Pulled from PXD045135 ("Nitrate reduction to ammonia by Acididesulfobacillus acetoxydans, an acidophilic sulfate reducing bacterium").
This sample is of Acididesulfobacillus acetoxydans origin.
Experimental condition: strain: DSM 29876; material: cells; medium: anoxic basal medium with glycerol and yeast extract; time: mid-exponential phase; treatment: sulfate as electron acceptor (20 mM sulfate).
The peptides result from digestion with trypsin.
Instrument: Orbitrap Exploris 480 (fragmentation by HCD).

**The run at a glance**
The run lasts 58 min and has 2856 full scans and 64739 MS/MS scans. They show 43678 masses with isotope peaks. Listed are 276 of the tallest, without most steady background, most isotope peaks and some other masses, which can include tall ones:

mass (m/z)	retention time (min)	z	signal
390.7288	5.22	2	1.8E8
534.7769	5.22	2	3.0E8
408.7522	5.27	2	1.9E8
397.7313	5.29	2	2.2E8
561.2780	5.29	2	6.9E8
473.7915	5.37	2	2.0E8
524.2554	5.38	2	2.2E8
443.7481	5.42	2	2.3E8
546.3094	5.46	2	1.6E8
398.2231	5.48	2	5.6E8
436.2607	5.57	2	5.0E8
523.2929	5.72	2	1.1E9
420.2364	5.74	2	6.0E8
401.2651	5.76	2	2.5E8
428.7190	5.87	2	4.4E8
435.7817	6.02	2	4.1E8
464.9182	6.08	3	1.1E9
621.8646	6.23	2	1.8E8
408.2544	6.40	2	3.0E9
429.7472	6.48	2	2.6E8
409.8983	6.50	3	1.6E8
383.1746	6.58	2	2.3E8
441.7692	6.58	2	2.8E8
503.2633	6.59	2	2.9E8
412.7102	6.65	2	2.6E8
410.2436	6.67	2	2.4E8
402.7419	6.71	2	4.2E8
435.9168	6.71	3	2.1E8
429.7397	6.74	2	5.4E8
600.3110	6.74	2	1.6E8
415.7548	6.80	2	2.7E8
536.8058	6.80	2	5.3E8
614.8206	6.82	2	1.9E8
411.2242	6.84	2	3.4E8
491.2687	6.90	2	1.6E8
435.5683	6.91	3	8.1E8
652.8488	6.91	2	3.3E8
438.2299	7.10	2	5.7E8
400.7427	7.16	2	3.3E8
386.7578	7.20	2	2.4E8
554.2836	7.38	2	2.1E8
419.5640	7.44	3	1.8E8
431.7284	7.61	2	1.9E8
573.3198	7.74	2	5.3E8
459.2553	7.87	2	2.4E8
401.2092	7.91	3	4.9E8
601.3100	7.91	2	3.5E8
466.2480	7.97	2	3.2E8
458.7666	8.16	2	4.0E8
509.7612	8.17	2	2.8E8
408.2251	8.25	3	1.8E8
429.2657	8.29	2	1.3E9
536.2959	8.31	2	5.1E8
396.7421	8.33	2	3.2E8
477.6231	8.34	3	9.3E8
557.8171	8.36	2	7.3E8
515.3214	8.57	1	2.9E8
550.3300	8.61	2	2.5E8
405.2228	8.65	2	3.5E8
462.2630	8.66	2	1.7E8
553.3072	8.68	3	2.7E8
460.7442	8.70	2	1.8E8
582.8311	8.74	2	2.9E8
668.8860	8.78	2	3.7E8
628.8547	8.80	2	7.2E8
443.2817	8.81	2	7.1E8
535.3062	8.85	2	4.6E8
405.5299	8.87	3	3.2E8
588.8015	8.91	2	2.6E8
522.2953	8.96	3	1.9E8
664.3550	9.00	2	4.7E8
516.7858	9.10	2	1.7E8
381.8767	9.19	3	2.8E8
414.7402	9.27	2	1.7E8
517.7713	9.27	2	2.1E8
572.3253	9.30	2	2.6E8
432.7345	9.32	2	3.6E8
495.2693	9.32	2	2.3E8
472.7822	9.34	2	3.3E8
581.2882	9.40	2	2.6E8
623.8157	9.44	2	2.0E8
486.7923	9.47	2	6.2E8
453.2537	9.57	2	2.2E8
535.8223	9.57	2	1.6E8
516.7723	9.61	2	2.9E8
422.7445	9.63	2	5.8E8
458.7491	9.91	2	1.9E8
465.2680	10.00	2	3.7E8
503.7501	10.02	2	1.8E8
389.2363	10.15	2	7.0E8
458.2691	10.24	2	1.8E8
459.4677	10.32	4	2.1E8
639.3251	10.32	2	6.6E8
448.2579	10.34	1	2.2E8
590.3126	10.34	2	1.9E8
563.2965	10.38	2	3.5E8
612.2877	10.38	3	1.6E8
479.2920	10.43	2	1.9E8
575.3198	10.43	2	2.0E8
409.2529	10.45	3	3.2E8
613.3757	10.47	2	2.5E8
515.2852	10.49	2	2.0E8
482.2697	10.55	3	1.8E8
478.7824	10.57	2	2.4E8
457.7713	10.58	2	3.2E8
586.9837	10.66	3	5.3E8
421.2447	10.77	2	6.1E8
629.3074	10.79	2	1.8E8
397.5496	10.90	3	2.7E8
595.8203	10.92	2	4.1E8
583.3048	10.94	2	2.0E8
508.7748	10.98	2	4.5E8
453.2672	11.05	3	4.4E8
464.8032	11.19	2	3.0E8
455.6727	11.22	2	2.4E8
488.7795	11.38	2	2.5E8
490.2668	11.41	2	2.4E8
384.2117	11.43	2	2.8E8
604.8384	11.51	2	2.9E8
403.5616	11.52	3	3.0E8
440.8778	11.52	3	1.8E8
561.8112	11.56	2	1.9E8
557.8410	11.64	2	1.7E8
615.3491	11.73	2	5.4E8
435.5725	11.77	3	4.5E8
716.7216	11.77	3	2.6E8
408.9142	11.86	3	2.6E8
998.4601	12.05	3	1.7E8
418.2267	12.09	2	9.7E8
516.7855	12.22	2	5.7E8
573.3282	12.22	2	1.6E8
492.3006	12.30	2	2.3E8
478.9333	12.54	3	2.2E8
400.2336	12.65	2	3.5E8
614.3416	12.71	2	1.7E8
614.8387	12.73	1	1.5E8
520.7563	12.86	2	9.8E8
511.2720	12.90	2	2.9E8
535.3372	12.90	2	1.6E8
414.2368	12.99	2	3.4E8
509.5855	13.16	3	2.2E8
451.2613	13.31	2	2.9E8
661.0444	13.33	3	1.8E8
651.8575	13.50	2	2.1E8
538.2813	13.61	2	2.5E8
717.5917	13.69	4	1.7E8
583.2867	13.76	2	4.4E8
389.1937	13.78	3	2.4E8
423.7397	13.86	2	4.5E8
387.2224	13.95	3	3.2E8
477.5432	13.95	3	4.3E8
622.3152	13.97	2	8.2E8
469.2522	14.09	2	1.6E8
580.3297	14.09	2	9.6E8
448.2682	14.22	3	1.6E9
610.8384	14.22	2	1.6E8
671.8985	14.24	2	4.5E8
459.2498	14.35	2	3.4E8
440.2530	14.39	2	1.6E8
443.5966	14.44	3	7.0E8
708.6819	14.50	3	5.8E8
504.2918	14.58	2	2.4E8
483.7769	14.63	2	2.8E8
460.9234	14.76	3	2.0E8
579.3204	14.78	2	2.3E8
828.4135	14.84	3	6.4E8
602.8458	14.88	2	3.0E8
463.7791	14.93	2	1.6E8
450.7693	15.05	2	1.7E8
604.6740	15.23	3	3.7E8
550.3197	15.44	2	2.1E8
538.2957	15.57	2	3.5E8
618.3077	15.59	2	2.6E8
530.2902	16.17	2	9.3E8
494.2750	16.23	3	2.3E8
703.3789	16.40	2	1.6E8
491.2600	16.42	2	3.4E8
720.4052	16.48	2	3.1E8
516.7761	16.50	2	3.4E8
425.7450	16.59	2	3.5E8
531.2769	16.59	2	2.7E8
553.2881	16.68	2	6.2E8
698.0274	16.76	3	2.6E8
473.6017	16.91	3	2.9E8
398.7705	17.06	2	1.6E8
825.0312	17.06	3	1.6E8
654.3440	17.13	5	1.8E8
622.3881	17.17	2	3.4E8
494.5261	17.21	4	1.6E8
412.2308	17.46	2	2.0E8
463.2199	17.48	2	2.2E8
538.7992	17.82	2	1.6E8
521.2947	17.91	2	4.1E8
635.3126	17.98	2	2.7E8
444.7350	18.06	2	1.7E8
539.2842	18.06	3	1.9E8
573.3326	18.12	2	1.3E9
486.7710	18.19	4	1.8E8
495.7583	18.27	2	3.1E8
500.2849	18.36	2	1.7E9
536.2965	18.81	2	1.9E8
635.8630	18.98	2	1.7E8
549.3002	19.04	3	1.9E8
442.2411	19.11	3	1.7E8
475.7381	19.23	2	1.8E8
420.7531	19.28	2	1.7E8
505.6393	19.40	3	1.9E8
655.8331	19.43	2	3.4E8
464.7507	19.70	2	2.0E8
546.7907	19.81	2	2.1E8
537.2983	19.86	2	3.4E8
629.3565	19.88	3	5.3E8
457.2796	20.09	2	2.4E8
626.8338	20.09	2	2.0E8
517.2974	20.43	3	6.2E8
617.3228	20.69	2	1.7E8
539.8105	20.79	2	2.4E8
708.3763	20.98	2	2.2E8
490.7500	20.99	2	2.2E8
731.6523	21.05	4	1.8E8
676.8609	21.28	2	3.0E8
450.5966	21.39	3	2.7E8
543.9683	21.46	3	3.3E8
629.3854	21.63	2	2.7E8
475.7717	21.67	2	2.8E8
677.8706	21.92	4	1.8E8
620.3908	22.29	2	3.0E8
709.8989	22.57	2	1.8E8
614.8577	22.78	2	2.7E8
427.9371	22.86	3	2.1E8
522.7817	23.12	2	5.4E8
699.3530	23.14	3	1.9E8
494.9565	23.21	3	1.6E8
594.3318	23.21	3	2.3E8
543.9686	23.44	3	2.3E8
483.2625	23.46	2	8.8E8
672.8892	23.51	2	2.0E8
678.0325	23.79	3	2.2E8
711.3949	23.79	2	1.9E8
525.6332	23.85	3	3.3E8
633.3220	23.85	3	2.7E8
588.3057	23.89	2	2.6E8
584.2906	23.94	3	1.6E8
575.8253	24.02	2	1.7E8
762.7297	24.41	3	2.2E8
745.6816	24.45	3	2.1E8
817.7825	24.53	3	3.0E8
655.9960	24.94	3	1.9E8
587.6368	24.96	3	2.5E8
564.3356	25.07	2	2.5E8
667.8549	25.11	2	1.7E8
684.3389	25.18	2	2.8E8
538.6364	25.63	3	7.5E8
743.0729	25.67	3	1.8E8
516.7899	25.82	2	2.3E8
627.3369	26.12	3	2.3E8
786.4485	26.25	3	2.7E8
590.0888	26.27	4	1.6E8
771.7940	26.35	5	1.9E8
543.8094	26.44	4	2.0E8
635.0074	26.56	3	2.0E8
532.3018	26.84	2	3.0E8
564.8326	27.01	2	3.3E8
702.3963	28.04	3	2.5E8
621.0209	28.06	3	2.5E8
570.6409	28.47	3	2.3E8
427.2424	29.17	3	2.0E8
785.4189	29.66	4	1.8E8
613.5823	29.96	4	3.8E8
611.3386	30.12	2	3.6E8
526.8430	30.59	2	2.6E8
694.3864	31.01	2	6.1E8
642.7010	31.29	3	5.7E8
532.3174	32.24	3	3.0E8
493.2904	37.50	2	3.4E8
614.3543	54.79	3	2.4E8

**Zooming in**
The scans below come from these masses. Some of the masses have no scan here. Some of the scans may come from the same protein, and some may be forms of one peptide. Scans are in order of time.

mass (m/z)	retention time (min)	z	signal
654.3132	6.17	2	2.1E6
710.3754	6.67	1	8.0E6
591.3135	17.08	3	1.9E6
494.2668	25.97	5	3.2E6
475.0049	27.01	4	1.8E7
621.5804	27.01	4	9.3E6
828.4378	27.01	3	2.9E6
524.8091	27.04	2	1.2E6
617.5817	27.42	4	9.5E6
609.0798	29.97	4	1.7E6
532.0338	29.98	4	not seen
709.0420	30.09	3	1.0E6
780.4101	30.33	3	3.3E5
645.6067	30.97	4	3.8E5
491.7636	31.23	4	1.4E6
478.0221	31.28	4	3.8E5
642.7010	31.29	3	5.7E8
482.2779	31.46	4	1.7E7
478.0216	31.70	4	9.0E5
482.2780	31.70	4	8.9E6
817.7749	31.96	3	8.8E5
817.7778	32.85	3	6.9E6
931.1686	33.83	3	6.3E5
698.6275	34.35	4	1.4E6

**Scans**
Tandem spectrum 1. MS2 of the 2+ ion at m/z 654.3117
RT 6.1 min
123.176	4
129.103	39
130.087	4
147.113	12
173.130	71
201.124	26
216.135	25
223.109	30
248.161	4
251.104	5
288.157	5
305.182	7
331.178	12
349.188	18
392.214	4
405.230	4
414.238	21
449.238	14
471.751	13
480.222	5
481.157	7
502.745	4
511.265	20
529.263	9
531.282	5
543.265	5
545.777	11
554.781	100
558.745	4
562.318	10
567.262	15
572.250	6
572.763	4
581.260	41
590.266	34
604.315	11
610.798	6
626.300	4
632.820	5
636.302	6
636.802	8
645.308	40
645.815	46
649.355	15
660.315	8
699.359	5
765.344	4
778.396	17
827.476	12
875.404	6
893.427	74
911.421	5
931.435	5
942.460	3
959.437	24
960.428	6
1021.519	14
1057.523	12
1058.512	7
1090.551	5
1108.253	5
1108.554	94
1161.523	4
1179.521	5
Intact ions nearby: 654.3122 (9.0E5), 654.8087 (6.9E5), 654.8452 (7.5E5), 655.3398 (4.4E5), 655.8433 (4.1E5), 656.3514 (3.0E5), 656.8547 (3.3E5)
Sequence: SYDDKRGHW[Oxidation]K
Confidence: highly likely, 90%
Protein: Sulfite reductase (NADPH) (DEACI_0668, A0A8S0W6P1)
Matched peaks: 129.103 -> y1-H2O, 130.087 -> y1-NH3, 147.113 -> y1, 223.109 -> a2, 251.104 -> b2, 331.178 -> y2-H2O, 349.188 -> y2, 414.238 -> y6(2+), 471.751 -> y7(2+), 480.222 -> b8(2+), 481.157 -> b4, 529.263 -> y8(2+), 543.265 -> y4, 572.250 -> b9-H2O(2+), 581.260 -> b9(2+), 610.798 -> y9(2+), 645.308 -> precursor-H2O(2+), 645.815 -> precursor-H2O(2+) M+1, 827.476 -> y6, 931.435 -> a8, 959.437 -> b8, 1057.523 -> y8, 1161.523 -> b9

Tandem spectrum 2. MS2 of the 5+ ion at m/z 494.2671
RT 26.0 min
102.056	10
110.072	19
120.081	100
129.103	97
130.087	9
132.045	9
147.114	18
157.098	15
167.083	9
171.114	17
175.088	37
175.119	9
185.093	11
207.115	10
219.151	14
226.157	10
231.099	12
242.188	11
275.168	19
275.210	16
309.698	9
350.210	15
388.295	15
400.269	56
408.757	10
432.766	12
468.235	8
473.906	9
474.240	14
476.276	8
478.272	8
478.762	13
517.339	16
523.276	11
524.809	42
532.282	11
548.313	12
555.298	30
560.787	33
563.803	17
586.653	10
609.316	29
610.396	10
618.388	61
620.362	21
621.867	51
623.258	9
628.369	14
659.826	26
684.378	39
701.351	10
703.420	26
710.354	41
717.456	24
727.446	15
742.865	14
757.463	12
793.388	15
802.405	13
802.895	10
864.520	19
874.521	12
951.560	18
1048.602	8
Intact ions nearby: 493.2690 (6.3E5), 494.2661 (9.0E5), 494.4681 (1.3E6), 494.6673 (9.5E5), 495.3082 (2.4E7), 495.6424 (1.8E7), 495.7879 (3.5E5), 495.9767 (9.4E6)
Sequence: TPKLDELEHGPW[Oxidation]PSFVTEIKK
Confidence: more likely than not, 75%
Competing matches: none of these (less likely, 25%)
Protein: Sulfite reductase (NADPH) (DEACI_0668, A0A8S0W6P1), if the peptide is right
Matched peaks: 102.056 -> E immonium, 110.072 -> H immonium, 120.081 -> F immonium, 129.103 -> y1-H2O, 130.087 -> y1-NH3, 147.114 -> y1, 157.098 -> int PS-CO, 167.083 -> int PS-H2O, 171.114 -> a2, 185.093 -> int PS, 226.157 -> int PK, 231.099 -> int TE, 242.188 -> int KL, 275.210 -> y2, 309.698 -> y5(2+), 350.210 -> y9(3+), 388.295 -> y3, 432.766 -> y7(2+), 473.906 -> b12(3+), 474.240 -> b12(3+) M+1, 517.339 -> y4, 523.276 -> b9-H2O(2+), 524.809 -> y9(2+), 532.282 -> b9(2+), 560.787 -> b10(2+), 609.316 -> b11(2+), 618.388 -> y5, 701.351 -> b12-H2O(2+), 710.354 -> b12(2+), 717.456 -> y6, 793.388 -> b14-H2O(2+), 802.405 -> b14(2+), 864.520 -> y7, 951.560 -> y8, 1048.602 -> y9

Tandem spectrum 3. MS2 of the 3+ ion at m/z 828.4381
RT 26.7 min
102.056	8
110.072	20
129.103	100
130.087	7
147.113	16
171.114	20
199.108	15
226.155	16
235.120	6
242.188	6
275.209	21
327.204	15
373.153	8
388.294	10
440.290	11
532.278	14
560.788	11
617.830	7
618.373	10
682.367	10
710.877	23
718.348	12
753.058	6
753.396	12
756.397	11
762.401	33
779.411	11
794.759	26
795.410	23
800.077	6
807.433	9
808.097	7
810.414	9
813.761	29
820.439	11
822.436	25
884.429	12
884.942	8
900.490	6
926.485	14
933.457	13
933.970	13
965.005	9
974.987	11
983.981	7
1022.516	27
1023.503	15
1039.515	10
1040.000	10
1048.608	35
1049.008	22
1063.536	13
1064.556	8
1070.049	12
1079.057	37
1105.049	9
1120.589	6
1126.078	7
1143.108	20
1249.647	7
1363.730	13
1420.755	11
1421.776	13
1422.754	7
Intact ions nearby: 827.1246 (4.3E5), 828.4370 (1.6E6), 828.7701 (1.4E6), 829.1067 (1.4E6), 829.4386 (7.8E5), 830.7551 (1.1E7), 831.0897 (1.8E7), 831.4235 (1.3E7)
Sequence: TPKLDELEHGPW[Dioxidation]PSFVTEIKK
Confidence: highly likely, 90%
Protein: Sulfite reductase (NADPH) (DEACI_0668, A0A8S0W6P1)
Matched peaks: 102.056 -> E immonium, 110.072 -> H immonium, 129.103 -> y1-H2O, 130.087 -> y1-NH3, 147.113 -> y1, 171.114 -> a2, 199.108 -> b2, 226.155 -> int PK, 242.188 -> int KL, 275.209 -> y2, 327.204 -> b3, 373.153 -> int GPW[Dioxidation], 388.294 -> y3, 440.290 -> b4, 532.278 -> b9(2+), 560.788 -> b10(2+), 682.367 -> y11(2+), 710.877 -> y12(2+), 718.348 -> b12(2+), 762.401 -> y19(3+), 779.411 -> y13(2+), 822.436 -> precursor-H2O(3+), 926.485 -> b8, 933.457 -> b16(2+), 965.005 -> y16(2+), 974.987 -> b17-H2O(2+), 983.981 -> b17(2+), 1022.516 -> y17(2+), 1039.515 -> b18-H2O(2+), 1040.000 -> b18-NH3(2+), 1048.608 -> y9, 1063.536 -> b9, 1070.049 -> y18-H2O(2+), 1079.057 -> y18(2+), 1105.049 -> b19(2+), 1143.108 -> y19(2+), 1249.647 -> y10-NH3, 1363.730 -> y11, 1420.755 -> y12

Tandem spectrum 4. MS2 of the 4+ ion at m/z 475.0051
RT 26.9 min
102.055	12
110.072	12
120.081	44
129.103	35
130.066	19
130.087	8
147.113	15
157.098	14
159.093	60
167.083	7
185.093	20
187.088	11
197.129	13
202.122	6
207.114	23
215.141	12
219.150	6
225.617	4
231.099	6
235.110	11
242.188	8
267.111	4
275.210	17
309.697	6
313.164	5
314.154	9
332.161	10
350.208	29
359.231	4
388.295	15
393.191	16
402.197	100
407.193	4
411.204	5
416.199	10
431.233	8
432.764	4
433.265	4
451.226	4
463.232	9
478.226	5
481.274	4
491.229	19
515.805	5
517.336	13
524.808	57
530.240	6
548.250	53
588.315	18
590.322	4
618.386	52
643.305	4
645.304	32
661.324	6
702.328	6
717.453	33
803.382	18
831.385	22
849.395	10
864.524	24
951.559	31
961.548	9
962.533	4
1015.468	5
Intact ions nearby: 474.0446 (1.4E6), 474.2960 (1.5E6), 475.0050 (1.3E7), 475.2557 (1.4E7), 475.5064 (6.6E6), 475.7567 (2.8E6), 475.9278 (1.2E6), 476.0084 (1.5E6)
Compared with scan 3, this peptide measures about 586.30 Da lighter. The two peak together, so the shorter may have broken off the longer in the ion source. The peaks in common include that scan's y1, y2 and y3.
Sequence: ELEHGPWPSFVTEIKK
Confidence: almost certain, 99%
Protein: Sulfite reductase (NADPH) (DEACI_0668, A0A8S0W6P1)
Matched peaks: 102.055 -> a1, 110.072 -> H immonium, 120.081 -> F immonium, 129.103 -> y1-H2O, 130.087 -> y1-NH3, 147.113 -> y1, 157.098 -> int PS-CO, 159.093 -> W immonium, 167.083 -> int PS-H2O, 185.093 -> int PS, 207.114 -> int SF-CO, 215.141 -> a2, 231.099 -> int TE, 235.110 -> int SF, 242.188 -> int IK, 267.111 -> int EH, 275.210 -> y2, 309.697 -> y5(2+), 332.161 -> b6(2+), 350.208 -> y9(3+), 359.231 -> y6(2+), 388.295 -> y3, 416.199 -> b7-H2O(2+), 431.233 -> int PSFV, 432.764 -> y7(2+), 433.265 -> y7(2+) M+1, 478.226 -> int HGPW, 491.229 -> b4-H2O, 515.805 -> y9-H2O(2+), 517.336 -> y4, 524.808 -> y9(2+), 548.250 -> b5-H2O, 618.386 -> y5, 645.304 -> b6-H2O, 661.324 -> int PSFVTE, 717.453 -> y6, 831.385 -> b7-H2O, 849.395 -> b7, 864.524 -> y7, 951.559 -> y8, 1015.468 -> b9-H2O

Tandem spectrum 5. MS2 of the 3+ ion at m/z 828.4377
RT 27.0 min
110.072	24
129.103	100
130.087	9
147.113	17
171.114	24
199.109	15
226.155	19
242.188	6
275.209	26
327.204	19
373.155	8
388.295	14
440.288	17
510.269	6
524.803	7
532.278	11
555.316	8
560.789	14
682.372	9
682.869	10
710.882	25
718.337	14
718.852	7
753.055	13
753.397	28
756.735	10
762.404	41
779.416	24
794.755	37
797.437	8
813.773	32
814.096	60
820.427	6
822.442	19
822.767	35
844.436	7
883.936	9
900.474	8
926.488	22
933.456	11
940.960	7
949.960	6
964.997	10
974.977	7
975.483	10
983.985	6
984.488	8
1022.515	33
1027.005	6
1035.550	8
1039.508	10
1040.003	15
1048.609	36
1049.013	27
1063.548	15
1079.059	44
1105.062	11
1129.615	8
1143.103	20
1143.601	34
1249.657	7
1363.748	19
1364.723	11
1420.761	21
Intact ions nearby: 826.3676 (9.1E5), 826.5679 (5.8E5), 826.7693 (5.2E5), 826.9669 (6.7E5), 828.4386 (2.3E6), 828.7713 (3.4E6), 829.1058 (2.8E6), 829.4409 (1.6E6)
Same precursor as scan 3 and at about the same time. Recurring here: scan 3's y12, y12(2+), y13(2+), y16(2+), y17(2+), y18(2+), y19(2+) and y19(3+).
Sequence: TPKLDELEHGPW[Dioxidation]PSFVTEIKK
Confidence: highly likely, 90%
Protein: Sulfite reductase (NADPH) (DEACI_0668, A0A8S0W6P1)
Matched peaks: 110.072 -> H immonium, 129.103 -> y1-H2O, 130.087 -> y1-NH3, 147.113 -> y1, 171.114 -> a2, 199.109 -> b2, 226.155 -> int PK, 242.188 -> int KL, 275.209 -> y2, 327.204 -> b3, 373.155 -> int GPW[Dioxidation], 388.295 -> y3, 440.288 -> b4, 524.803 -> y9(2+), 532.278 -> b9(2+), 555.316 -> b5, 560.789 -> b10(2+), 682.372 -> y11(2+), 682.869 -> y11(2+) M+1, 710.882 -> y12(2+), 762.404 -> y19(3+), 779.416 -> y13(2+), 794.755 -> y20(3+), 797.437 -> b7, 822.442 -> precursor-H2O(3+), 822.767 -> precursor-NH3(3+), 883.936 -> b15(2+), 900.474 -> y15(2+), 926.488 -> b8, 933.456 -> b16(2+), 964.997 -> y16(2+), 974.977 -> b17-H2O(2+), 975.483 -> b17-NH3(2+), 983.985 -> b17(2+), 984.488 -> b17(2+) M+1, 1022.515 -> y17(2+), 1035.550 -> a9, 1039.508 -> b18-H2O(2+), 1040.003 -> b18-NH3(2+), 1048.609 -> y9, 1063.548 -> b9, 1079.059 -> y18(2+), 1105.062 -> b19(2+), 1143.103 -> y19(2+), 1143.601 -> y19(2+) M+1, 1249.657 -> y10-NH3, 1363.748 -> y11, 1420.761 -> y12

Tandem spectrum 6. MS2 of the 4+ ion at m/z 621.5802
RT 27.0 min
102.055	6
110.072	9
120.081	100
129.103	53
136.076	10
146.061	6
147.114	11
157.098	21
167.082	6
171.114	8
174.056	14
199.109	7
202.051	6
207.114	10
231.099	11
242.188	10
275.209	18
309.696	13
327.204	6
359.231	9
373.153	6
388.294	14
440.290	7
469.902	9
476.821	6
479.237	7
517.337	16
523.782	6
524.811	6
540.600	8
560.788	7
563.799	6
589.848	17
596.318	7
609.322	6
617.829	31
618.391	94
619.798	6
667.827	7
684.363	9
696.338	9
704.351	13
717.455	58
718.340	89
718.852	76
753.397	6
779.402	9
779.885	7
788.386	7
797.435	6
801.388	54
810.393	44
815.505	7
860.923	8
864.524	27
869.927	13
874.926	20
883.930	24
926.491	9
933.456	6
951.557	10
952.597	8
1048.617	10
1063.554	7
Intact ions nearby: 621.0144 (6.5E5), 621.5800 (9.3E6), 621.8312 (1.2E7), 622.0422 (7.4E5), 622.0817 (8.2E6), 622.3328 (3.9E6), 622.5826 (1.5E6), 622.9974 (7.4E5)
The same neutral mass as scan 5, in a different charge state and at about the same time. Shared peaks include that scan's b10(2+), b15(2+), b16(2+), y1, y2, y3, y9 and y9(2+).
Sequence: TPKLDELEHGPW[Dioxidation]PSFVTEIKK
Confidence: highly likely, 90%
Protein: Sulfite reductase (NADPH) (DEACI_0668, A0A8S0W6P1)
Matched peaks: 102.055 -> E immonium, 110.072 -> H immonium, 120.081 -> F immonium, 129.103 -> y1-H2O, 147.114 -> y1, 171.114 -> a2, 199.109 -> b2, 231.099 -> int TE, 242.188 -> int KL, 275.209 -> y2, 309.696 -> y5(2+), 327.204 -> b3, 359.231 -> y6(2+), 373.153 -> int GPW[Dioxidation], 388.294 -> y3, 440.290 -> b4, 479.237 -> b12(3+), 517.337 -> y4, 524.811 -> y9(2+), 540.600 -> b14(3+), 560.788 -> b10(2+), 596.318 -> y20(4+), 609.322 -> b11(2+), 618.391 -> y5, 684.363 -> b6, 717.455 -> y6, 801.388 -> b14-H2O(2+), 810.393 -> b14(2+), 864.524 -> y7, 874.926 -> b15-H2O(2+), 883.930 -> b15(2+), 926.491 -> b8, 933.456 -> b16(2+), 951.557 -> y8, 1048.617 -> y9, 1063.554 -> b9

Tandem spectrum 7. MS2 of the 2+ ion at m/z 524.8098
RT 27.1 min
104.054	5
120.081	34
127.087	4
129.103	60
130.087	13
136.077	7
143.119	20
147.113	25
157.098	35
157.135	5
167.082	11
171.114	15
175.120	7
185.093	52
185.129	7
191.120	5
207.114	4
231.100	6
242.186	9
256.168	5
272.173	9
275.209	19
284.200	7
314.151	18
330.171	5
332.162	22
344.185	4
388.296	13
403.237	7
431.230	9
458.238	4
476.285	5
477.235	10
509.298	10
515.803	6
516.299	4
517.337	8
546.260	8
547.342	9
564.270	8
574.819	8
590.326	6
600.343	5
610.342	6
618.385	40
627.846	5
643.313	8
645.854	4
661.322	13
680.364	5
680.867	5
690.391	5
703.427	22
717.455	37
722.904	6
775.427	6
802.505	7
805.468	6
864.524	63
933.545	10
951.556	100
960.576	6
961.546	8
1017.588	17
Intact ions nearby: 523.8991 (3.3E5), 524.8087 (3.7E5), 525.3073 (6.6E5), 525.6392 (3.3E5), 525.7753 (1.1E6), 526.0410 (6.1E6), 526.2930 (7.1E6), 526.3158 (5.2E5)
Against scan 4, the neutral mass is about 848.39 Da lighter. Recurring here: that scan's y1, y2, y3, y4, y5, y6, y7 and y8.
Sequence: PSFVTEIKK
Confidence: almost certain, 99%
Protein: Sulfite reductase (NADPH) (DEACI_0668, A0A8S0W6P1)
Matched peaks: 120.081 -> F immonium, 129.103 -> y1-H2O, 130.087 -> y1-NH3, 147.113 -> y1, 157.098 -> a2, 167.082 -> b2-H2O, 185.093 -> b2, 231.100 -> int TE, 242.186 -> int IK, 275.209 -> y2, 314.151 -> b3-H2O, 330.171 -> int VTE, 332.162 -> b3, 344.185 -> int TEI, 388.296 -> y3, 403.237 -> a4, 431.230 -> b4, 476.285 -> y8(2+), 477.235 -> int FVTE, 515.803 -> precursor-H2O(2+), 516.299 -> precursor-NH3(2+), 517.337 -> y4, 618.385 -> y5, 643.313 -> b6-H2O, 661.322 -> b6, 717.455 -> y6, 864.524 -> y7, 933.545 -> y8-H2O, 951.556 -> y8

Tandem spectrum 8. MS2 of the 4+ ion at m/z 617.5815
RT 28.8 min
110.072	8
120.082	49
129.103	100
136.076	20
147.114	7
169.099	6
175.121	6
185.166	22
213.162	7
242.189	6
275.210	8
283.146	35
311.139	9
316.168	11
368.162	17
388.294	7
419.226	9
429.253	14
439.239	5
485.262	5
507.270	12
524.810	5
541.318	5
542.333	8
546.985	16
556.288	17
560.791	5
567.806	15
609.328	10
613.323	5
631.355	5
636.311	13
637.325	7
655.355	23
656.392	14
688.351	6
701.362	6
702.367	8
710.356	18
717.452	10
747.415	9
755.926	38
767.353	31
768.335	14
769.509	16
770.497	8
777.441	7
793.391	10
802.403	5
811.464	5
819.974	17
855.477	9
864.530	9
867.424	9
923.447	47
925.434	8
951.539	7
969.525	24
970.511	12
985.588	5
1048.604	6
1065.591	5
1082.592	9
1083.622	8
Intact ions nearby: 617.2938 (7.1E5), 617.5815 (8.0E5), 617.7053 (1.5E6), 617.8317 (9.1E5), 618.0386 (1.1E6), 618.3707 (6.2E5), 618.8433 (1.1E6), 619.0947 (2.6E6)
Sequence: TPKLDELEHGPW[Oxidation]PSFVTEIKK
Confidence: less likely, 35%
Competing matches: none of these (more likely than not, 65%)
Protein: Sulfite reductase (NADPH) (DEACI_0668, A0A8S0W6P1), if the peptide is right
Matched peaks: 110.072 -> H immonium, 120.082 -> F immonium, 129.103 -> y1-H2O, 147.114 -> y1, 275.210 -> y2, 388.294 -> y3, 524.810 -> y9(2+), 560.791 -> b10(2+), 609.328 -> b11(2+), 613.323 -> precursor-NH3(4+), 701.362 -> b12-H2O(2+), 710.356 -> b12(2+), 717.452 -> y6, 793.391 -> b14-H2O(2+), 802.403 -> b14(2+), 864.530 -> y7, 867.424 -> b15-NH3(2+), 951.539 -> y8, 1048.604 -> y9

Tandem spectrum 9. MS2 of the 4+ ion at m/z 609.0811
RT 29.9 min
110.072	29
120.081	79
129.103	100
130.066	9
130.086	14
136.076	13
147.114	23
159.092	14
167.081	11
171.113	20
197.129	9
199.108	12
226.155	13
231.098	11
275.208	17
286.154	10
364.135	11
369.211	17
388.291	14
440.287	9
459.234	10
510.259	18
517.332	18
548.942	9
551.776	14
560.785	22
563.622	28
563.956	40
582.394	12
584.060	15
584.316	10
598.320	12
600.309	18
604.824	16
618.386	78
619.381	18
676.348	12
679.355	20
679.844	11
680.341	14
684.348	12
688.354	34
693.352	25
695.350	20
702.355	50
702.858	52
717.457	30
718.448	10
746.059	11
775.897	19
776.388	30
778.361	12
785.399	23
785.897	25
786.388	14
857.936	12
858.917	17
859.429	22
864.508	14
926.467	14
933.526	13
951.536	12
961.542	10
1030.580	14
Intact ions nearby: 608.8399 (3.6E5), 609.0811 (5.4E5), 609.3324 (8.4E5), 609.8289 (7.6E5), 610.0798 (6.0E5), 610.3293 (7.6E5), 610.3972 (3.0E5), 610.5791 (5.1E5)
Sequence: unidentified

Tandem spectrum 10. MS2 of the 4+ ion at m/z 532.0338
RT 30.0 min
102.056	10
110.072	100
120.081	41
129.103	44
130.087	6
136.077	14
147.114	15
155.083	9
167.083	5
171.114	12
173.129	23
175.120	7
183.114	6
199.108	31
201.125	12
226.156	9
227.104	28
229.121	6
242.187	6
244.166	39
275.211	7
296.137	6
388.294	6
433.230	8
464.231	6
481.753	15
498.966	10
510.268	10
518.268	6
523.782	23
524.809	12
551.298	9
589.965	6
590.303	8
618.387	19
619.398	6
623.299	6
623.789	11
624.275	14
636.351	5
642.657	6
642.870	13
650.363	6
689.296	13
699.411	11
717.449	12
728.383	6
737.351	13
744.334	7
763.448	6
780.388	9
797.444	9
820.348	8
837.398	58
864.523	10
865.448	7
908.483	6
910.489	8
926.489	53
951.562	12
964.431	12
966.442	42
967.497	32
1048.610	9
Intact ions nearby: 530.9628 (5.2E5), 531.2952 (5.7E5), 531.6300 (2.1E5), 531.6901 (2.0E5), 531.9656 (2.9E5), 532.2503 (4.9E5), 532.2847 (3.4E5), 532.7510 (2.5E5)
Relative to scan 4, the neutral mass is about 228.11 Da heavier. Shared peaks include that scan's y1, y2, y3, y5, y6, y7, y8 and y9(2+).
Sequence: LDELEHGPWPSFVTEIKK
Confidence: almost certain, 99%
Protein: Sulfite reductase (NADPH) (DEACI_0668, A0A8S0W6P1)
Matched peaks: 102.056 -> E immonium, 110.072 -> H immonium, 120.081 -> F immonium, 129.103 -> y1-H2O, 130.087 -> y1-NH3, 147.114 -> y1, 201.125 -> a2, 229.121 -> b2, 275.211 -> y2, 388.294 -> y3, 524.809 -> y9(2+), 618.387 -> y5, 717.449 -> y6, 737.351 -> b6, 864.523 -> y7, 951.562 -> y8, 1048.610 -> y9

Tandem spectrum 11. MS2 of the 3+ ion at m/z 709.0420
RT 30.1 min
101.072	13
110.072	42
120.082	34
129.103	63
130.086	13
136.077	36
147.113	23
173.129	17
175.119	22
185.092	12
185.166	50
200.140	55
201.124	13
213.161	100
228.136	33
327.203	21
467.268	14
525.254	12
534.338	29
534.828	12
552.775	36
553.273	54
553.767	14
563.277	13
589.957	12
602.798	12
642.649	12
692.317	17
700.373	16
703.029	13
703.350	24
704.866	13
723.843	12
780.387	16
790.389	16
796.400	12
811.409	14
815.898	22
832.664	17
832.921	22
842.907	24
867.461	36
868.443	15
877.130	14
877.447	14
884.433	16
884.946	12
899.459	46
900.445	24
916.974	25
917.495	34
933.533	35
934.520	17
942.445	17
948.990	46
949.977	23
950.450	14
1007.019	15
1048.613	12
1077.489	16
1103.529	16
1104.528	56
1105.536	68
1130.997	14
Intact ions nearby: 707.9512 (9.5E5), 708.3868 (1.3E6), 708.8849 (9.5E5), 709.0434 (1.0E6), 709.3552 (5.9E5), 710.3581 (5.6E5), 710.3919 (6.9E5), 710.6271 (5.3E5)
Sequence: LDELEHGPWPSFVTEIKK
Confidence: about even, 60%
Competing matches: none of these (about even, 40%)
Protein: Sulfite reductase (NADPH) (DEACI_0668, A0A8S0W6P1), if the peptide is right
Matched peaks: 110.072 -> H immonium, 120.082 -> F immonium, 129.103 -> y1-H2O, 130.086 -> y1-NH3, 147.113 -> y1, 201.124 -> a2, 467.268 -> y8-H2O(2+), 703.029 -> precursor-H2O(3+), 703.350 -> precursor-NH3(3+), 933.533 -> y8-H2O, 934.520 -> y8-NH3, 948.990 -> y16(2+), 1048.613 -> y9, 1077.489 -> b9

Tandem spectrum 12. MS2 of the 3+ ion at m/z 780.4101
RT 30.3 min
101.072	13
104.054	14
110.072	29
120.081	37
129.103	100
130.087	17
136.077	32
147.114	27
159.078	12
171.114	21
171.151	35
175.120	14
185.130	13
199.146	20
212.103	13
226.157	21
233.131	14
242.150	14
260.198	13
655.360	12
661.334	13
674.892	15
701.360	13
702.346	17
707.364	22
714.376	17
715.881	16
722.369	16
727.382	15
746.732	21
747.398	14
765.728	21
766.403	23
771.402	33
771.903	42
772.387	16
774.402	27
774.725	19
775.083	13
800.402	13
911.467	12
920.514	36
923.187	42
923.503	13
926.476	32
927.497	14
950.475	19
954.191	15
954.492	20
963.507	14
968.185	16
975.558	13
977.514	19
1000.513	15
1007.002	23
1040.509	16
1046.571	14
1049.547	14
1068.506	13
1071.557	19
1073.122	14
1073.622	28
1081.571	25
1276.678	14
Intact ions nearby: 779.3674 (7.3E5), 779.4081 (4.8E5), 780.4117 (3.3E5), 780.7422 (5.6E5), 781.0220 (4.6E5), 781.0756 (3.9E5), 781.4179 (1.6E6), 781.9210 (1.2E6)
Sequence: TPKLDELEHGPW[Oxidation]PSFVTEIK
Confidence: less likely, 35%
Competing matches: none of these (more likely than not, 65%)
Protein: Sulfite reductase (NADPH) (DEACI_0668, A0A8S0W6P1), if the peptide is right
Matched peaks: 110.072 -> H immonium, 120.081 -> F immonium, 129.103 -> y1-H2O, 130.087 -> y1-NH3, 147.114 -> y1, 171.114 -> a2, 260.198 -> y2, 701.360 -> b12-H2O(2+), 707.364 -> y12(2+), 714.376 -> y18(3+), 774.402 -> precursor-H2O(3+), 774.725 -> precursor-NH3(3+), 920.514 -> y8, 926.476 -> b8, 950.475 -> y16(2+), 1007.002 -> y17(2+), 1040.509 -> b18(2+), 1276.678 -> y11

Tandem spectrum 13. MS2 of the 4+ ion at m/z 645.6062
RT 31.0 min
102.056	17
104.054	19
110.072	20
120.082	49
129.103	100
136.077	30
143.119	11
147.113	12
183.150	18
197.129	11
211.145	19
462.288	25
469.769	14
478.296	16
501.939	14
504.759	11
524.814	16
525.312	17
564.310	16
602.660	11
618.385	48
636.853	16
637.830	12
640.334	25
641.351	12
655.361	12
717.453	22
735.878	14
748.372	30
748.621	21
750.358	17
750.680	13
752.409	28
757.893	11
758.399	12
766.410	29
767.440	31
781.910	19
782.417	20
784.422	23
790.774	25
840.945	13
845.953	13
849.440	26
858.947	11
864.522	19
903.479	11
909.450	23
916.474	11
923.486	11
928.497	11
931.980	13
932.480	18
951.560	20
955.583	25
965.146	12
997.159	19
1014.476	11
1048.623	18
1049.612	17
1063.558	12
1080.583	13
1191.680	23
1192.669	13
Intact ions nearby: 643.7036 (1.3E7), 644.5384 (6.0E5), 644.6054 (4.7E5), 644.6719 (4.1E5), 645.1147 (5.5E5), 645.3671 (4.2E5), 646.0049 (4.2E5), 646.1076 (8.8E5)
Relative to scan 10, this peptide measures about 454.29 Da heavier. Shared peaks include that scan's y1, y5, y6, y7, y8, y9 and y9(2+).
Sequence: KTPKLDELEHGPWPSFVTEIKK
Confidence: highly likely, 90%
Protein: Sulfite reductase (NADPH) (DEACI_0668, A0A8S0W6P1)
Matched peaks: 102.056 -> E immonium, 110.072 -> H immonium, 120.082 -> F immonium, 129.103 -> y1-H2O, 147.113 -> y1, 524.814 -> y9(2+), 525.312 -> y9(2+) M+1, 618.385 -> y5, 641.351 -> precursor-NH3(4+), 717.453 -> y6, 757.893 -> b13-NH3(2+), 758.399 -> b13-NH3(2+) M+1, 766.410 -> b13(2+), 849.440 -> b15-H2O(2+), 864.522 -> y7, 931.980 -> b16(2+), 932.480 -> b16(2+) M+1, 951.560 -> y8, 1048.623 -> y9

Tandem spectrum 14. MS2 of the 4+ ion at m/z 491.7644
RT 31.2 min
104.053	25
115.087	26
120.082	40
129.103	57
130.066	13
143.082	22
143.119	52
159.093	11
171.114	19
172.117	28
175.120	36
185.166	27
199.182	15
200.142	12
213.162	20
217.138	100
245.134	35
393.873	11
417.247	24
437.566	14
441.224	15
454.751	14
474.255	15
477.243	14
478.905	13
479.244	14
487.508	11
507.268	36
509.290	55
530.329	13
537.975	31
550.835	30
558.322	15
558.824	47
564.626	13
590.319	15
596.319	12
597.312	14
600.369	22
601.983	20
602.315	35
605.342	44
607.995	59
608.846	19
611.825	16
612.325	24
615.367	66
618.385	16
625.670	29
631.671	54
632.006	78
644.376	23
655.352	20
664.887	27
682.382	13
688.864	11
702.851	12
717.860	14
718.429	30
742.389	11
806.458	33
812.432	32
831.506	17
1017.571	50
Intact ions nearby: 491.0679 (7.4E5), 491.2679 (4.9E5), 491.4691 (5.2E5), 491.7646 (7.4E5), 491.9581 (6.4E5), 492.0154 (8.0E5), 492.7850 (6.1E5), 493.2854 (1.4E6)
Sequence: AAIRNESAKDLLNLLER with a calcium ion in place of two protons (+37.947 Da); the site is not settled
Confidence: highly likely, 90%
Protein: Sulfite reductase (NADPH) (DEACI_0668, A0A8S0W6P1)
Matched peaks: 115.087 -> a2, 143.082 -> b2, 175.120 -> y1, 417.247 -> y3, 478.905 -> b13(3+), 479.244 -> b13(3+) M+1, 487.508 -> precursor-NH3(4+), 509.290 -> b5-NH3, 530.329 -> y4, 597.312 -> b16(3+), 607.995 -> y15(3+), 611.825 -> y10(2+), 612.325 -> y10(2+) M+1, 631.671 -> y16(3+), 632.006 -> y16(3+) M+1, 644.376 -> y5, 655.352 -> b6, 717.860 -> b13(2+), 742.389 -> b7

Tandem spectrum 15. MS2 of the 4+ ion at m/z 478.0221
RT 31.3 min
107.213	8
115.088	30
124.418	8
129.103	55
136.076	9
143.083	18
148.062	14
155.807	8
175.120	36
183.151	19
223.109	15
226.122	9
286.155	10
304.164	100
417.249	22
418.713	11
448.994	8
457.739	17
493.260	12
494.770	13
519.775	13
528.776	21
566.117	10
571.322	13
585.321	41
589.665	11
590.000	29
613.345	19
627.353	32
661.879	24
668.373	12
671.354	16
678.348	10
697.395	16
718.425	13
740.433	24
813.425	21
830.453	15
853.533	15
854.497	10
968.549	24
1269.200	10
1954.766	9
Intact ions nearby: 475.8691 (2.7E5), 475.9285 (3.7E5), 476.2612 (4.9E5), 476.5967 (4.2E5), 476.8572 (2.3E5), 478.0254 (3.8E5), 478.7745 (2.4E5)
Against scan 14, this peptide measures about 54.97 Da lighter. Shared peaks include scan 14's b2, y1 and y3. Shifted by that mass, divided by the ion's charge: that scan's y15(3+) to 589.665, y16(3+) to 613.345.
Sequence: AAIRNESAKDLLN[Ammonia-loss]LLER
Confidence: more likely than not, 70%
Competing matches: none of these (less likely, 30%)
Protein: Sulfite reductase (NADPH) (DEACI_0668, A0A8S0W6P1), if the peptide is right
Matched peaks: 115.088 -> a2, 143.083 -> b2, 175.120 -> y1, 286.155 -> y2-H2O, 304.164 -> y2, 417.249 -> y3, 519.775 -> b10-H2O(2+), 528.776 -> b10(2+), 585.321 -> b11(2+), 589.665 -> y15(3+), 613.345 -> y16(3+), 627.353 -> y5, 740.433 -> y6, 813.425 -> b8, 968.549 -> y8

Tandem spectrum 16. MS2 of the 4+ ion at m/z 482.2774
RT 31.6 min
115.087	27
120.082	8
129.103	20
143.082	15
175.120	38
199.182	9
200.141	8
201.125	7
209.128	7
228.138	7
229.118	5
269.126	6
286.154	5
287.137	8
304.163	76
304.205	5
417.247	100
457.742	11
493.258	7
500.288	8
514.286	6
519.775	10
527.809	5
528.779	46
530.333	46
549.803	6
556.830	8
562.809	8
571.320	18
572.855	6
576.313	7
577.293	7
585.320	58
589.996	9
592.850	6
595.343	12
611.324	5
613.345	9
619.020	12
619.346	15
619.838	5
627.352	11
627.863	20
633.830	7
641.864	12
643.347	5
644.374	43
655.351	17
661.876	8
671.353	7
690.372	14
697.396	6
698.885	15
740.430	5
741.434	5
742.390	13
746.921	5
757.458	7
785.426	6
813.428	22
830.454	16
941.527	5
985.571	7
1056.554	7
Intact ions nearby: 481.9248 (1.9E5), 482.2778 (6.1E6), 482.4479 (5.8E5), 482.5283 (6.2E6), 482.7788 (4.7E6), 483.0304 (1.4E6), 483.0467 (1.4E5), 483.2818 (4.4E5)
Against scan 14, this peptide measures about 37.95 Da lighter. Recurring here: that scan's b2, b6, b7, y1, y3, y4 and y5. Shifted by that mass, divided by the ion's charge: scan 14's b13(2+) to 698.885, y10(2+) to 592.850, y15(3+) to 595.343, y16(3+) to 619.020.
Sequence: AAIRNESAKDLLNLLER
Confidence: almost certain, 99%
Protein: Sulfite reductase (NADPH) (DEACI_0668, A0A8S0W6P1)
Matched peaks: 115.087 -> a2, 143.082 -> b2, 175.120 -> y1, 200.141 -> int AK, 201.125 -> int DL-CO, 209.128 -> y3(2+), 228.138 -> int LN, 229.118 -> int DL, 286.154 -> y2-H2O, 287.137 -> y2-NH3, 304.163 -> y2, 417.247 -> y3, 519.775 -> b10-H2O(2+), 528.779 -> b10(2+), 530.333 -> y4, 576.313 -> b11-H2O(2+), 585.320 -> b11(2+), 592.850 -> y10(2+), 595.343 -> y15(3+), 619.020 -> y16(3+), 627.352 -> y5-NH3, 627.863 -> y11-NH3(2+), 641.864 -> b12(2+), 644.374 -> y5, 655.351 -> b6, 690.372 -> b13-NH3(2+), 698.885 -> b13(2+), 740.430 -> y6-NH3, 742.390 -> b7, 746.921 -> b14-NH3(2+), 757.458 -> y6, 785.426 -> a8, 813.428 -> b8, 941.527 -> b9, 985.571 -> y8, 1056.554 -> b10

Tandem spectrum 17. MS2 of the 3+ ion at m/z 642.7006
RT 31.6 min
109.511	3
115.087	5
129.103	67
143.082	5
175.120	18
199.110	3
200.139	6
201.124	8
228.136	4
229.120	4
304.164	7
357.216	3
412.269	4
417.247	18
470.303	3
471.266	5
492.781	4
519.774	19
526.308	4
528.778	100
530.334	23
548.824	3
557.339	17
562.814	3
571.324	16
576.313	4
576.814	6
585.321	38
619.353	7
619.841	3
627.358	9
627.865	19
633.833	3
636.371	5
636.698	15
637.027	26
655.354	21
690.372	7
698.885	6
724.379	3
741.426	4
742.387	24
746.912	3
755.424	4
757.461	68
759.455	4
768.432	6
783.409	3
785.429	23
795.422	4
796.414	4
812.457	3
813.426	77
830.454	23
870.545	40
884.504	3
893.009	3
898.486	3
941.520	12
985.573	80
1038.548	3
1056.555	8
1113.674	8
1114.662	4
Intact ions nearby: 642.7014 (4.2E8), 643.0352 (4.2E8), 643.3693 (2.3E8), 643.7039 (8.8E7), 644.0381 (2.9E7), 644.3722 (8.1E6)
Same neutral mass as scan 16, in a different charge state and at about the same time. Shared peaks include scan 16's b11(2+), b13(2+), y1, y2, y3, y4, y6 and y8.
Sequence: AAIRNESAKDLLNLLER
Confidence: almost certain, 99%
Protein: Sulfite reductase (NADPH) (DEACI_0668, A0A8S0W6P1)
Matched peaks: 115.087 -> a2, 143.082 -> b2, 175.120 -> y1, 200.139 -> int AK, 201.124 -> int DL-CO, 228.136 -> int LN, 229.120 -> int DL, 304.164 -> y2, 357.216 -> int KDL, 412.269 -> b4, 417.247 -> y3, 470.303 -> int KDLL, 471.266 -> b9(2+), 519.774 -> b10-H2O(2+), 526.308 -> b5, 528.778 -> b10(2+), 530.334 -> y4, 548.824 -> y9-NH3(2+), 557.339 -> y9(2+), 576.313 -> b11-H2O(2+), 576.814 -> b11-NH3(2+), 585.321 -> b11(2+), 627.358 -> y5-NH3, 627.865 -> y11-NH3(2+), 636.371 -> y11(2+), 636.698 -> precursor-H2O(3+), 637.027 -> precursor-NH3(3+), 655.354 -> b6, 690.372 -> b13-NH3(2+), 698.885 -> b13(2+), 724.379 -> b7-H2O, 742.387 -> b7, 746.912 -> b14-NH3(2+), 755.424 -> b14(2+), 757.461 -> y6, 785.429 -> a8, 795.422 -> b8-H2O, 813.426 -> b8, 870.545 -> y7, 941.520 -> b9, 985.573 -> y8, 1038.548 -> b10-H2O, 1056.555 -> b10, 1113.674 -> y9

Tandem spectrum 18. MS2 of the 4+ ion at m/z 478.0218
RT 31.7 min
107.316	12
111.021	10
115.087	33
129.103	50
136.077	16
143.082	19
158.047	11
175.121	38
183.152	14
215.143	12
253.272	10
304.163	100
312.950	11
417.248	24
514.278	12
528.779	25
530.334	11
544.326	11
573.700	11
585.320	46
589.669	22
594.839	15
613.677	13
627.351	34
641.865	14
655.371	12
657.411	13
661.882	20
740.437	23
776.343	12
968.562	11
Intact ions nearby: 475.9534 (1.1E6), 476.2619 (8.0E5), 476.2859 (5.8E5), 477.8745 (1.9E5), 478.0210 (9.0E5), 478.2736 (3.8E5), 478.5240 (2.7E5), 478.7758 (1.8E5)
Compared with scan 17, the neutral mass is about 17.02 Da lighter. The peaks in common include scan 17's b2, b10(2+), b11(2+), y1, y2, y3 and y4. Shifted by that mass: scan 17's y6 to 740.437.
Sequence: AAIRNESAKDLLN[Ammonia-loss]LLER
Confidence: highly likely, 90%
Protein: Sulfite reductase (NADPH) (DEACI_0668, A0A8S0W6P1)
Matched peaks: 115.087 -> a2, 143.082 -> b2, 175.121 -> y1, 304.163 -> y2, 417.248 -> y3, 528.779 -> b10(2+), 530.334 -> y4, 585.320 -> b11(2+), 589.669 -> y15(3+), 627.351 -> y5, 641.865 -> b12(2+), 740.437 -> y6

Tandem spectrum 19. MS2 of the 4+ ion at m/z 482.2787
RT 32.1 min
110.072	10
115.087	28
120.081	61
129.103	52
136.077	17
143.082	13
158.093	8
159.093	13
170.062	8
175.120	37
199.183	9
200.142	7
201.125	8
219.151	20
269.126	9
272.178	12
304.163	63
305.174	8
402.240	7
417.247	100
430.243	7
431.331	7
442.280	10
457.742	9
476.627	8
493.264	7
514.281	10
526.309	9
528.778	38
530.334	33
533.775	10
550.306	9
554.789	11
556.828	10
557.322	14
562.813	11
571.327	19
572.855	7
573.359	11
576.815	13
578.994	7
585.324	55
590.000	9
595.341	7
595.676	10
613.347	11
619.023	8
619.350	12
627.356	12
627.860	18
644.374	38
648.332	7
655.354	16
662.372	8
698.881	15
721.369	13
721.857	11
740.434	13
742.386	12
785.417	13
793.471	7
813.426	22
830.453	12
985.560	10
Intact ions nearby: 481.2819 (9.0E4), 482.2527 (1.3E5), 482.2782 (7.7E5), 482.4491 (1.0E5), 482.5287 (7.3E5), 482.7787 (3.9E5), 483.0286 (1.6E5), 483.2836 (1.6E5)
Same precursor as scan 16. Shared peaks include scan 16's b13(2+), y1, y2, y3, y4, y5, y15(3+) and y16(3+).
Sequence: AAIRNESAKDLLNLLER
Confidence: almost certain, 99%
Protein: Sulfite reductase (NADPH) (DEACI_0668, A0A8S0W6P1)
Matched peaks: 115.087 -> a2, 143.082 -> b2, 158.093 -> y1-NH3, 175.120 -> y1, 200.142 -> int AK, 304.163 -> y2, 417.247 -> y3, 526.309 -> b5, 528.778 -> b10(2+), 530.334 -> y4, 585.324 -> b11(2+), 595.341 -> y15(3+), 595.676 -> y15(3+) M+1, 619.023 -> y16(3+), 627.356 -> y5-NH3, 627.860 -> y11-NH3(2+), 644.374 -> y5, 655.354 -> b6, 698.881 -> b13(2+), 740.434 -> y6-NH3, 742.386 -> b7, 813.426 -> b8

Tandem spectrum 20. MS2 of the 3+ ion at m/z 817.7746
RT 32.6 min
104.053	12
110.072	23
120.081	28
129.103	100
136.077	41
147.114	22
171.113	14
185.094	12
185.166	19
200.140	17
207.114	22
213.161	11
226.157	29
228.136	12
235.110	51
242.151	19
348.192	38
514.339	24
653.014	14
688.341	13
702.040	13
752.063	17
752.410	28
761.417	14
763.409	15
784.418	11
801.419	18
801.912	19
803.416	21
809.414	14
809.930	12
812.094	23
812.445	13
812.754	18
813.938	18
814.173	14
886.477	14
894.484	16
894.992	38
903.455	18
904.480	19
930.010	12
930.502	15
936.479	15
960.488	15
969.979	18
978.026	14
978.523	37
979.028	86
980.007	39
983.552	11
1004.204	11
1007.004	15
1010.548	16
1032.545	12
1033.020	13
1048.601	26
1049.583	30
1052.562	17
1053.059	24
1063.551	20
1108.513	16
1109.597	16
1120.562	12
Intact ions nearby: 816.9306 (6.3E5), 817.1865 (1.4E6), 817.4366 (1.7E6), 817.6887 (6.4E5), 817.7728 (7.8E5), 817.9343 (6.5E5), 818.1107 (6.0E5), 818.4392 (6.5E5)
Against scan 5, the neutral mass is about 31.99 Da lighter. The peaks in common include that scan's b9, y1 and y9. Shifted by that mass, divided by the ion's charge: scan 5's y13(2+) to 763.409.
Sequence: TPKLDELEHGPWPSFVTEIKK
Confidence: highly likely, 90%
Protein: Sulfite reductase (NADPH) (DEACI_0668, A0A8S0W6P1)
Matched peaks: 110.072 -> H immonium, 120.081 -> F immonium, 129.103 -> y1-H2O, 147.114 -> y1, 171.113 -> a2, 763.409 -> y13(2+), 812.094 -> precursor-NH3(3+), 1048.601 -> y9, 1063.551 -> b9, 1120.562 -> b10

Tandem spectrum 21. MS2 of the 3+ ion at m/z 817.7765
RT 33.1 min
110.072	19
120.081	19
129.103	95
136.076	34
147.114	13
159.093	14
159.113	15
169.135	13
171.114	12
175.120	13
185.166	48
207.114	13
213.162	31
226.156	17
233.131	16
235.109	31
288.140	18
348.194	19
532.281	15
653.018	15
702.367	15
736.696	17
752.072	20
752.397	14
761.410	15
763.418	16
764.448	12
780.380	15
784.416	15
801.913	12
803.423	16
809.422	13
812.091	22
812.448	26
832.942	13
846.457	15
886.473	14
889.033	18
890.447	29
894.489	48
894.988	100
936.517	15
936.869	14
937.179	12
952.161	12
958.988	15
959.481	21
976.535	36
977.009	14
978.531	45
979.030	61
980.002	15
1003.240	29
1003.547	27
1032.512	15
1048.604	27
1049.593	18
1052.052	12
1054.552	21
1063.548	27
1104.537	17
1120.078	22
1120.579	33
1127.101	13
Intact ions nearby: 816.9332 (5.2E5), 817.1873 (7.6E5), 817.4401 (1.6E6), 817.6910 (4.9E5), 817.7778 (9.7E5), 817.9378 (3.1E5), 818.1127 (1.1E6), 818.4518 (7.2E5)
Same precursor as scan 20. Shared peaks include scan 20's b9, b10, y1, y9 and y13(2+).
Sequence: TPKLDELEHGPWPSFVTEIKK
Confidence: highly likely, 90%
Protein: Sulfite reductase (NADPH) (DEACI_0668, A0A8S0W6P1)
Matched peaks: 110.072 -> H immonium, 120.081 -> F immonium, 129.103 -> y1-H2O, 147.114 -> y1, 159.093 -> W immonium, 171.114 -> a2, 348.194 -> int FVT, 532.281 -> b9(2+), 702.367 -> b12(2+), 763.418 -> y13(2+), 812.091 -> precursor-NH3(3+), 958.988 -> b17-H2O(2+), 959.481 -> b17-NH3(2+), 1032.512 -> b18(2+), 1048.604 -> y9, 1054.552 -> y18-NH3(2+), 1063.548 -> b9, 1120.579 -> b10, 1127.101 -> y19(2+)

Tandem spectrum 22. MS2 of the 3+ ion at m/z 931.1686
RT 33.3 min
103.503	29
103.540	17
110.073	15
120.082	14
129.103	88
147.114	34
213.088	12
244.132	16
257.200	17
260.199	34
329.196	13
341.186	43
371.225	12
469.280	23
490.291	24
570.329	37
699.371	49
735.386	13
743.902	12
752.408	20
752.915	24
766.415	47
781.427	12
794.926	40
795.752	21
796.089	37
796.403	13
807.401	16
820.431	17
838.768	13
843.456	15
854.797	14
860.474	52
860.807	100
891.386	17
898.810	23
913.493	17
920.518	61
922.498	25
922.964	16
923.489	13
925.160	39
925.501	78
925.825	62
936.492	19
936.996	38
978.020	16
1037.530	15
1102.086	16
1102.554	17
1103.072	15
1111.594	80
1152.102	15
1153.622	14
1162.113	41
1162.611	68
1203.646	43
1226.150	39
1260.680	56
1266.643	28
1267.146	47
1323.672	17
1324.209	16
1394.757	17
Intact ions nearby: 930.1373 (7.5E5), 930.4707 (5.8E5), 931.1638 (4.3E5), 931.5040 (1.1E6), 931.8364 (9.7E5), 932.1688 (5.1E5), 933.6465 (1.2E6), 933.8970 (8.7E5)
Sequence: PDKKTPKLDELEHGPWPSFVTEIK
Confidence: almost certain, 99%
Protein: Sulfite reductase (NADPH) (DEACI_0668, A0A8S0W6P1)
Matched peaks: 110.073 -> H immonium, 120.082 -> F immonium, 129.103 -> y1-H2O, 147.114 -> y1, 213.088 -> b2, 244.132 -> int DK, 257.200 -> int KK, 260.199 -> y2, 341.186 -> b3, 371.225 -> y3-H2O, 469.280 -> b4, 490.291 -> y4, 570.329 -> b5, 699.371 -> y12(2+), 766.415 -> b13(2+), 794.926 -> b14(2+), 820.431 -> y14(2+), 843.456 -> b15(2+), 860.474 -> y22(3+), 860.807 -> y22(3+) M+1, 898.810 -> y23(3+), 920.518 -> y8, 925.160 -> precursor-H2O(3+), 925.501 -> precursor-NH3(3+), 936.492 -> b16(2+), 936.996 -> b16(2+) M+1, 1102.086 -> b19(2+), 1103.072 -> y19-NH3(2+), 1111.594 -> y19(2+), 1162.113 -> y20(2+), 1162.611 -> y20(2+) M+1, 1203.646 -> y10, 1226.150 -> y21(2+), 1260.680 -> y11, 1266.643 -> b22(2+), 1267.146 -> b22(2+) M+1, 1394.757 -> b12

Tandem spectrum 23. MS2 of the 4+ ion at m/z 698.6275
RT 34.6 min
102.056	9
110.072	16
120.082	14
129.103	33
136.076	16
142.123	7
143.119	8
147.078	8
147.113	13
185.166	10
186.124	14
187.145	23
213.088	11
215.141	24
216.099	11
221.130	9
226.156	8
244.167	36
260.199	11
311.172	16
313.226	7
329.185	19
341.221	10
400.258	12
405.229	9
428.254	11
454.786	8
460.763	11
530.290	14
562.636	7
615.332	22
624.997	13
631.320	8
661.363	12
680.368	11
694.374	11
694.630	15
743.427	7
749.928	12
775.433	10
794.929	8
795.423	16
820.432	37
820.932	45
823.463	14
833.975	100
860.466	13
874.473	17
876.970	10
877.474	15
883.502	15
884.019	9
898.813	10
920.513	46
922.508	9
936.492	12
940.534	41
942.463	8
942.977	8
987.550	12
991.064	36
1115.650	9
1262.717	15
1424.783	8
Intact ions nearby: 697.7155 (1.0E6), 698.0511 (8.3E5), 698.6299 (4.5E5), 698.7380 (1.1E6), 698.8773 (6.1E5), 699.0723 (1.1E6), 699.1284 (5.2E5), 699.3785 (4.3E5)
Same neutral mass as scan 22, at another charge. Shared peaks include that scan's b14(2+), b16(2+), y1, y2, y8, y14(2+), y22(3+) and y23(3+).
Sequence: PDKKTPKLDELEHGPWPSFVTEIK
Confidence: highly likely, 90%
Protein: Sulfite reductase (NADPH) (DEACI_0668, A0A8S0W6P1)
Matched peaks: 102.056 -> E immonium, 110.072 -> H immonium, 120.082 -> F immonium, 129.103 -> y1-H2O, 147.113 -> y1, 213.088 -> b2, 260.199 -> y2, 454.786 -> b8(2+), 460.763 -> y8(2+), 530.290 -> b14(3+), 562.636 -> b15(3+), 694.374 -> precursor-NH3(4+), 694.630 -> precursor-NH3(4+) M+1, 794.929 -> b14(2+), 820.432 -> y14(2+), 820.932 -> y14(2+) M+1, 823.463 -> y7, 860.466 -> y22(3+), 898.813 -> y23(3+), 920.513 -> y8, 936.492 -> b16(2+), 942.463 -> y16(2+)
Likely interfering peptide: ITNVPAHVFKIMELSGLPK, charge 3, m/z 698.74; its peaks: 215.141 -> b2, 244.167 -> y2, 329.185 -> b3, 428.254 -> b4, 874.473 -> y8, 1115.650 -> y10, 1262.717 -> y11

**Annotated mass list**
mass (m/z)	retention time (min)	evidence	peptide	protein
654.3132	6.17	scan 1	SYDDKRGHW[Oxidation]K	Sulfite reductase (NADPH) (A0A8S0W6P1)
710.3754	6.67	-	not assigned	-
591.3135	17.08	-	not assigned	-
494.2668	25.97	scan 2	TPKLDELEHGPW[Oxidation]PSFVTEIKK (uncertain)	Sulfite reductase (NADPH) (A0A8S0W6P1), if the peptide is right
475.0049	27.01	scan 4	ELEHGPWPSFVTEIKK	Sulfite reductase (NADPH) (A0A8S0W6P1)
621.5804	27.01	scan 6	TPKLDELEHGPW[Dioxidation]PSFVTEIKK	Sulfite reductase (NADPH) (A0A8S0W6P1)
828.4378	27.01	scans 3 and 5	TPKLDELEHGPW[Dioxidation]PSFVTEIKK	Sulfite reductase (NADPH) (A0A8S0W6P1)
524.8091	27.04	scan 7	PSFVTEIKK	Sulfite reductase (NADPH) (A0A8S0W6P1)
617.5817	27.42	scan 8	TPKLDELEHGPW[Oxidation]PSFVTEIKK (only a guess)	Sulfite reductase (NADPH) (A0A8S0W6P1), if the peptide is right
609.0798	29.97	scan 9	not assigned	-
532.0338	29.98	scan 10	LDELEHGPWPSFVTEIKK	Sulfite reductase (NADPH) (A0A8S0W6P1)
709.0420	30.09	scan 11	LDELEHGPWPSFVTEIKK (uncertain)	Sulfite reductase (NADPH) (A0A8S0W6P1), if the peptide is right
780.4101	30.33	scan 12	TPKLDELEHGPW[Oxidation]PSFVTEIK (only a guess)	Sulfite reductase (NADPH) (A0A8S0W6P1), if the peptide is right
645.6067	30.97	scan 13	KTPKLDELEHGPWPSFVTEIKK	Sulfite reductase (NADPH) (A0A8S0W6P1)
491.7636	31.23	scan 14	AAIRNESAKDLLNLLER, carrying a calcium ion in place of two protons (+37.947 Da) at an undetermined site	Sulfite reductase (NADPH) (A0A8S0W6P1)
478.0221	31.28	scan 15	AAIRNESAKDLLN[Ammonia-loss]LLER (uncertain)	Sulfite reductase (NADPH) (A0A8S0W6P1), if the peptide is right
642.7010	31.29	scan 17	AAIRNESAKDLLNLLER	Sulfite reductase (NADPH) (A0A8S0W6P1)
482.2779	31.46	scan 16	AAIRNESAKDLLNLLER	Sulfite reductase (NADPH) (A0A8S0W6P1)
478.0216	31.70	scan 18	AAIRNESAKDLLN[Ammonia-loss]LLER	Sulfite reductase (NADPH) (A0A8S0W6P1)
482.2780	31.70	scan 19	AAIRNESAKDLLNLLER	Sulfite reductase (NADPH) (A0A8S0W6P1)
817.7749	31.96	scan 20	TPKLDELEHGPWPSFVTEIKK	Sulfite reductase (NADPH) (A0A8S0W6P1)
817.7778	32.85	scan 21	TPKLDELEHGPWPSFVTEIKK	Sulfite reductase (NADPH) (A0A8S0W6P1)
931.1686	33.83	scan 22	PDKKTPKLDELEHGPWPSFVTEIK	Sulfite reductase (NADPH) (A0A8S0W6P1)
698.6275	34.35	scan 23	PDKKTPKLDELEHGPWPSFVTEIK	Sulfite reductase (NADPH) (A0A8S0W6P1)

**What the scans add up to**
- Scans 1, 3, 4, 5, 6, 7, 10, 13, 14, 16, 17, 18, 19, 20, 21, 22 and 23: 8 peptides of Sulfite reductase (NADPH) (DEACI_0668, A0A8S0W6P1). These scans cover residues 2-53 of its 395 residues. Scans 2, 8, 11, 12 and 15 may belong here too.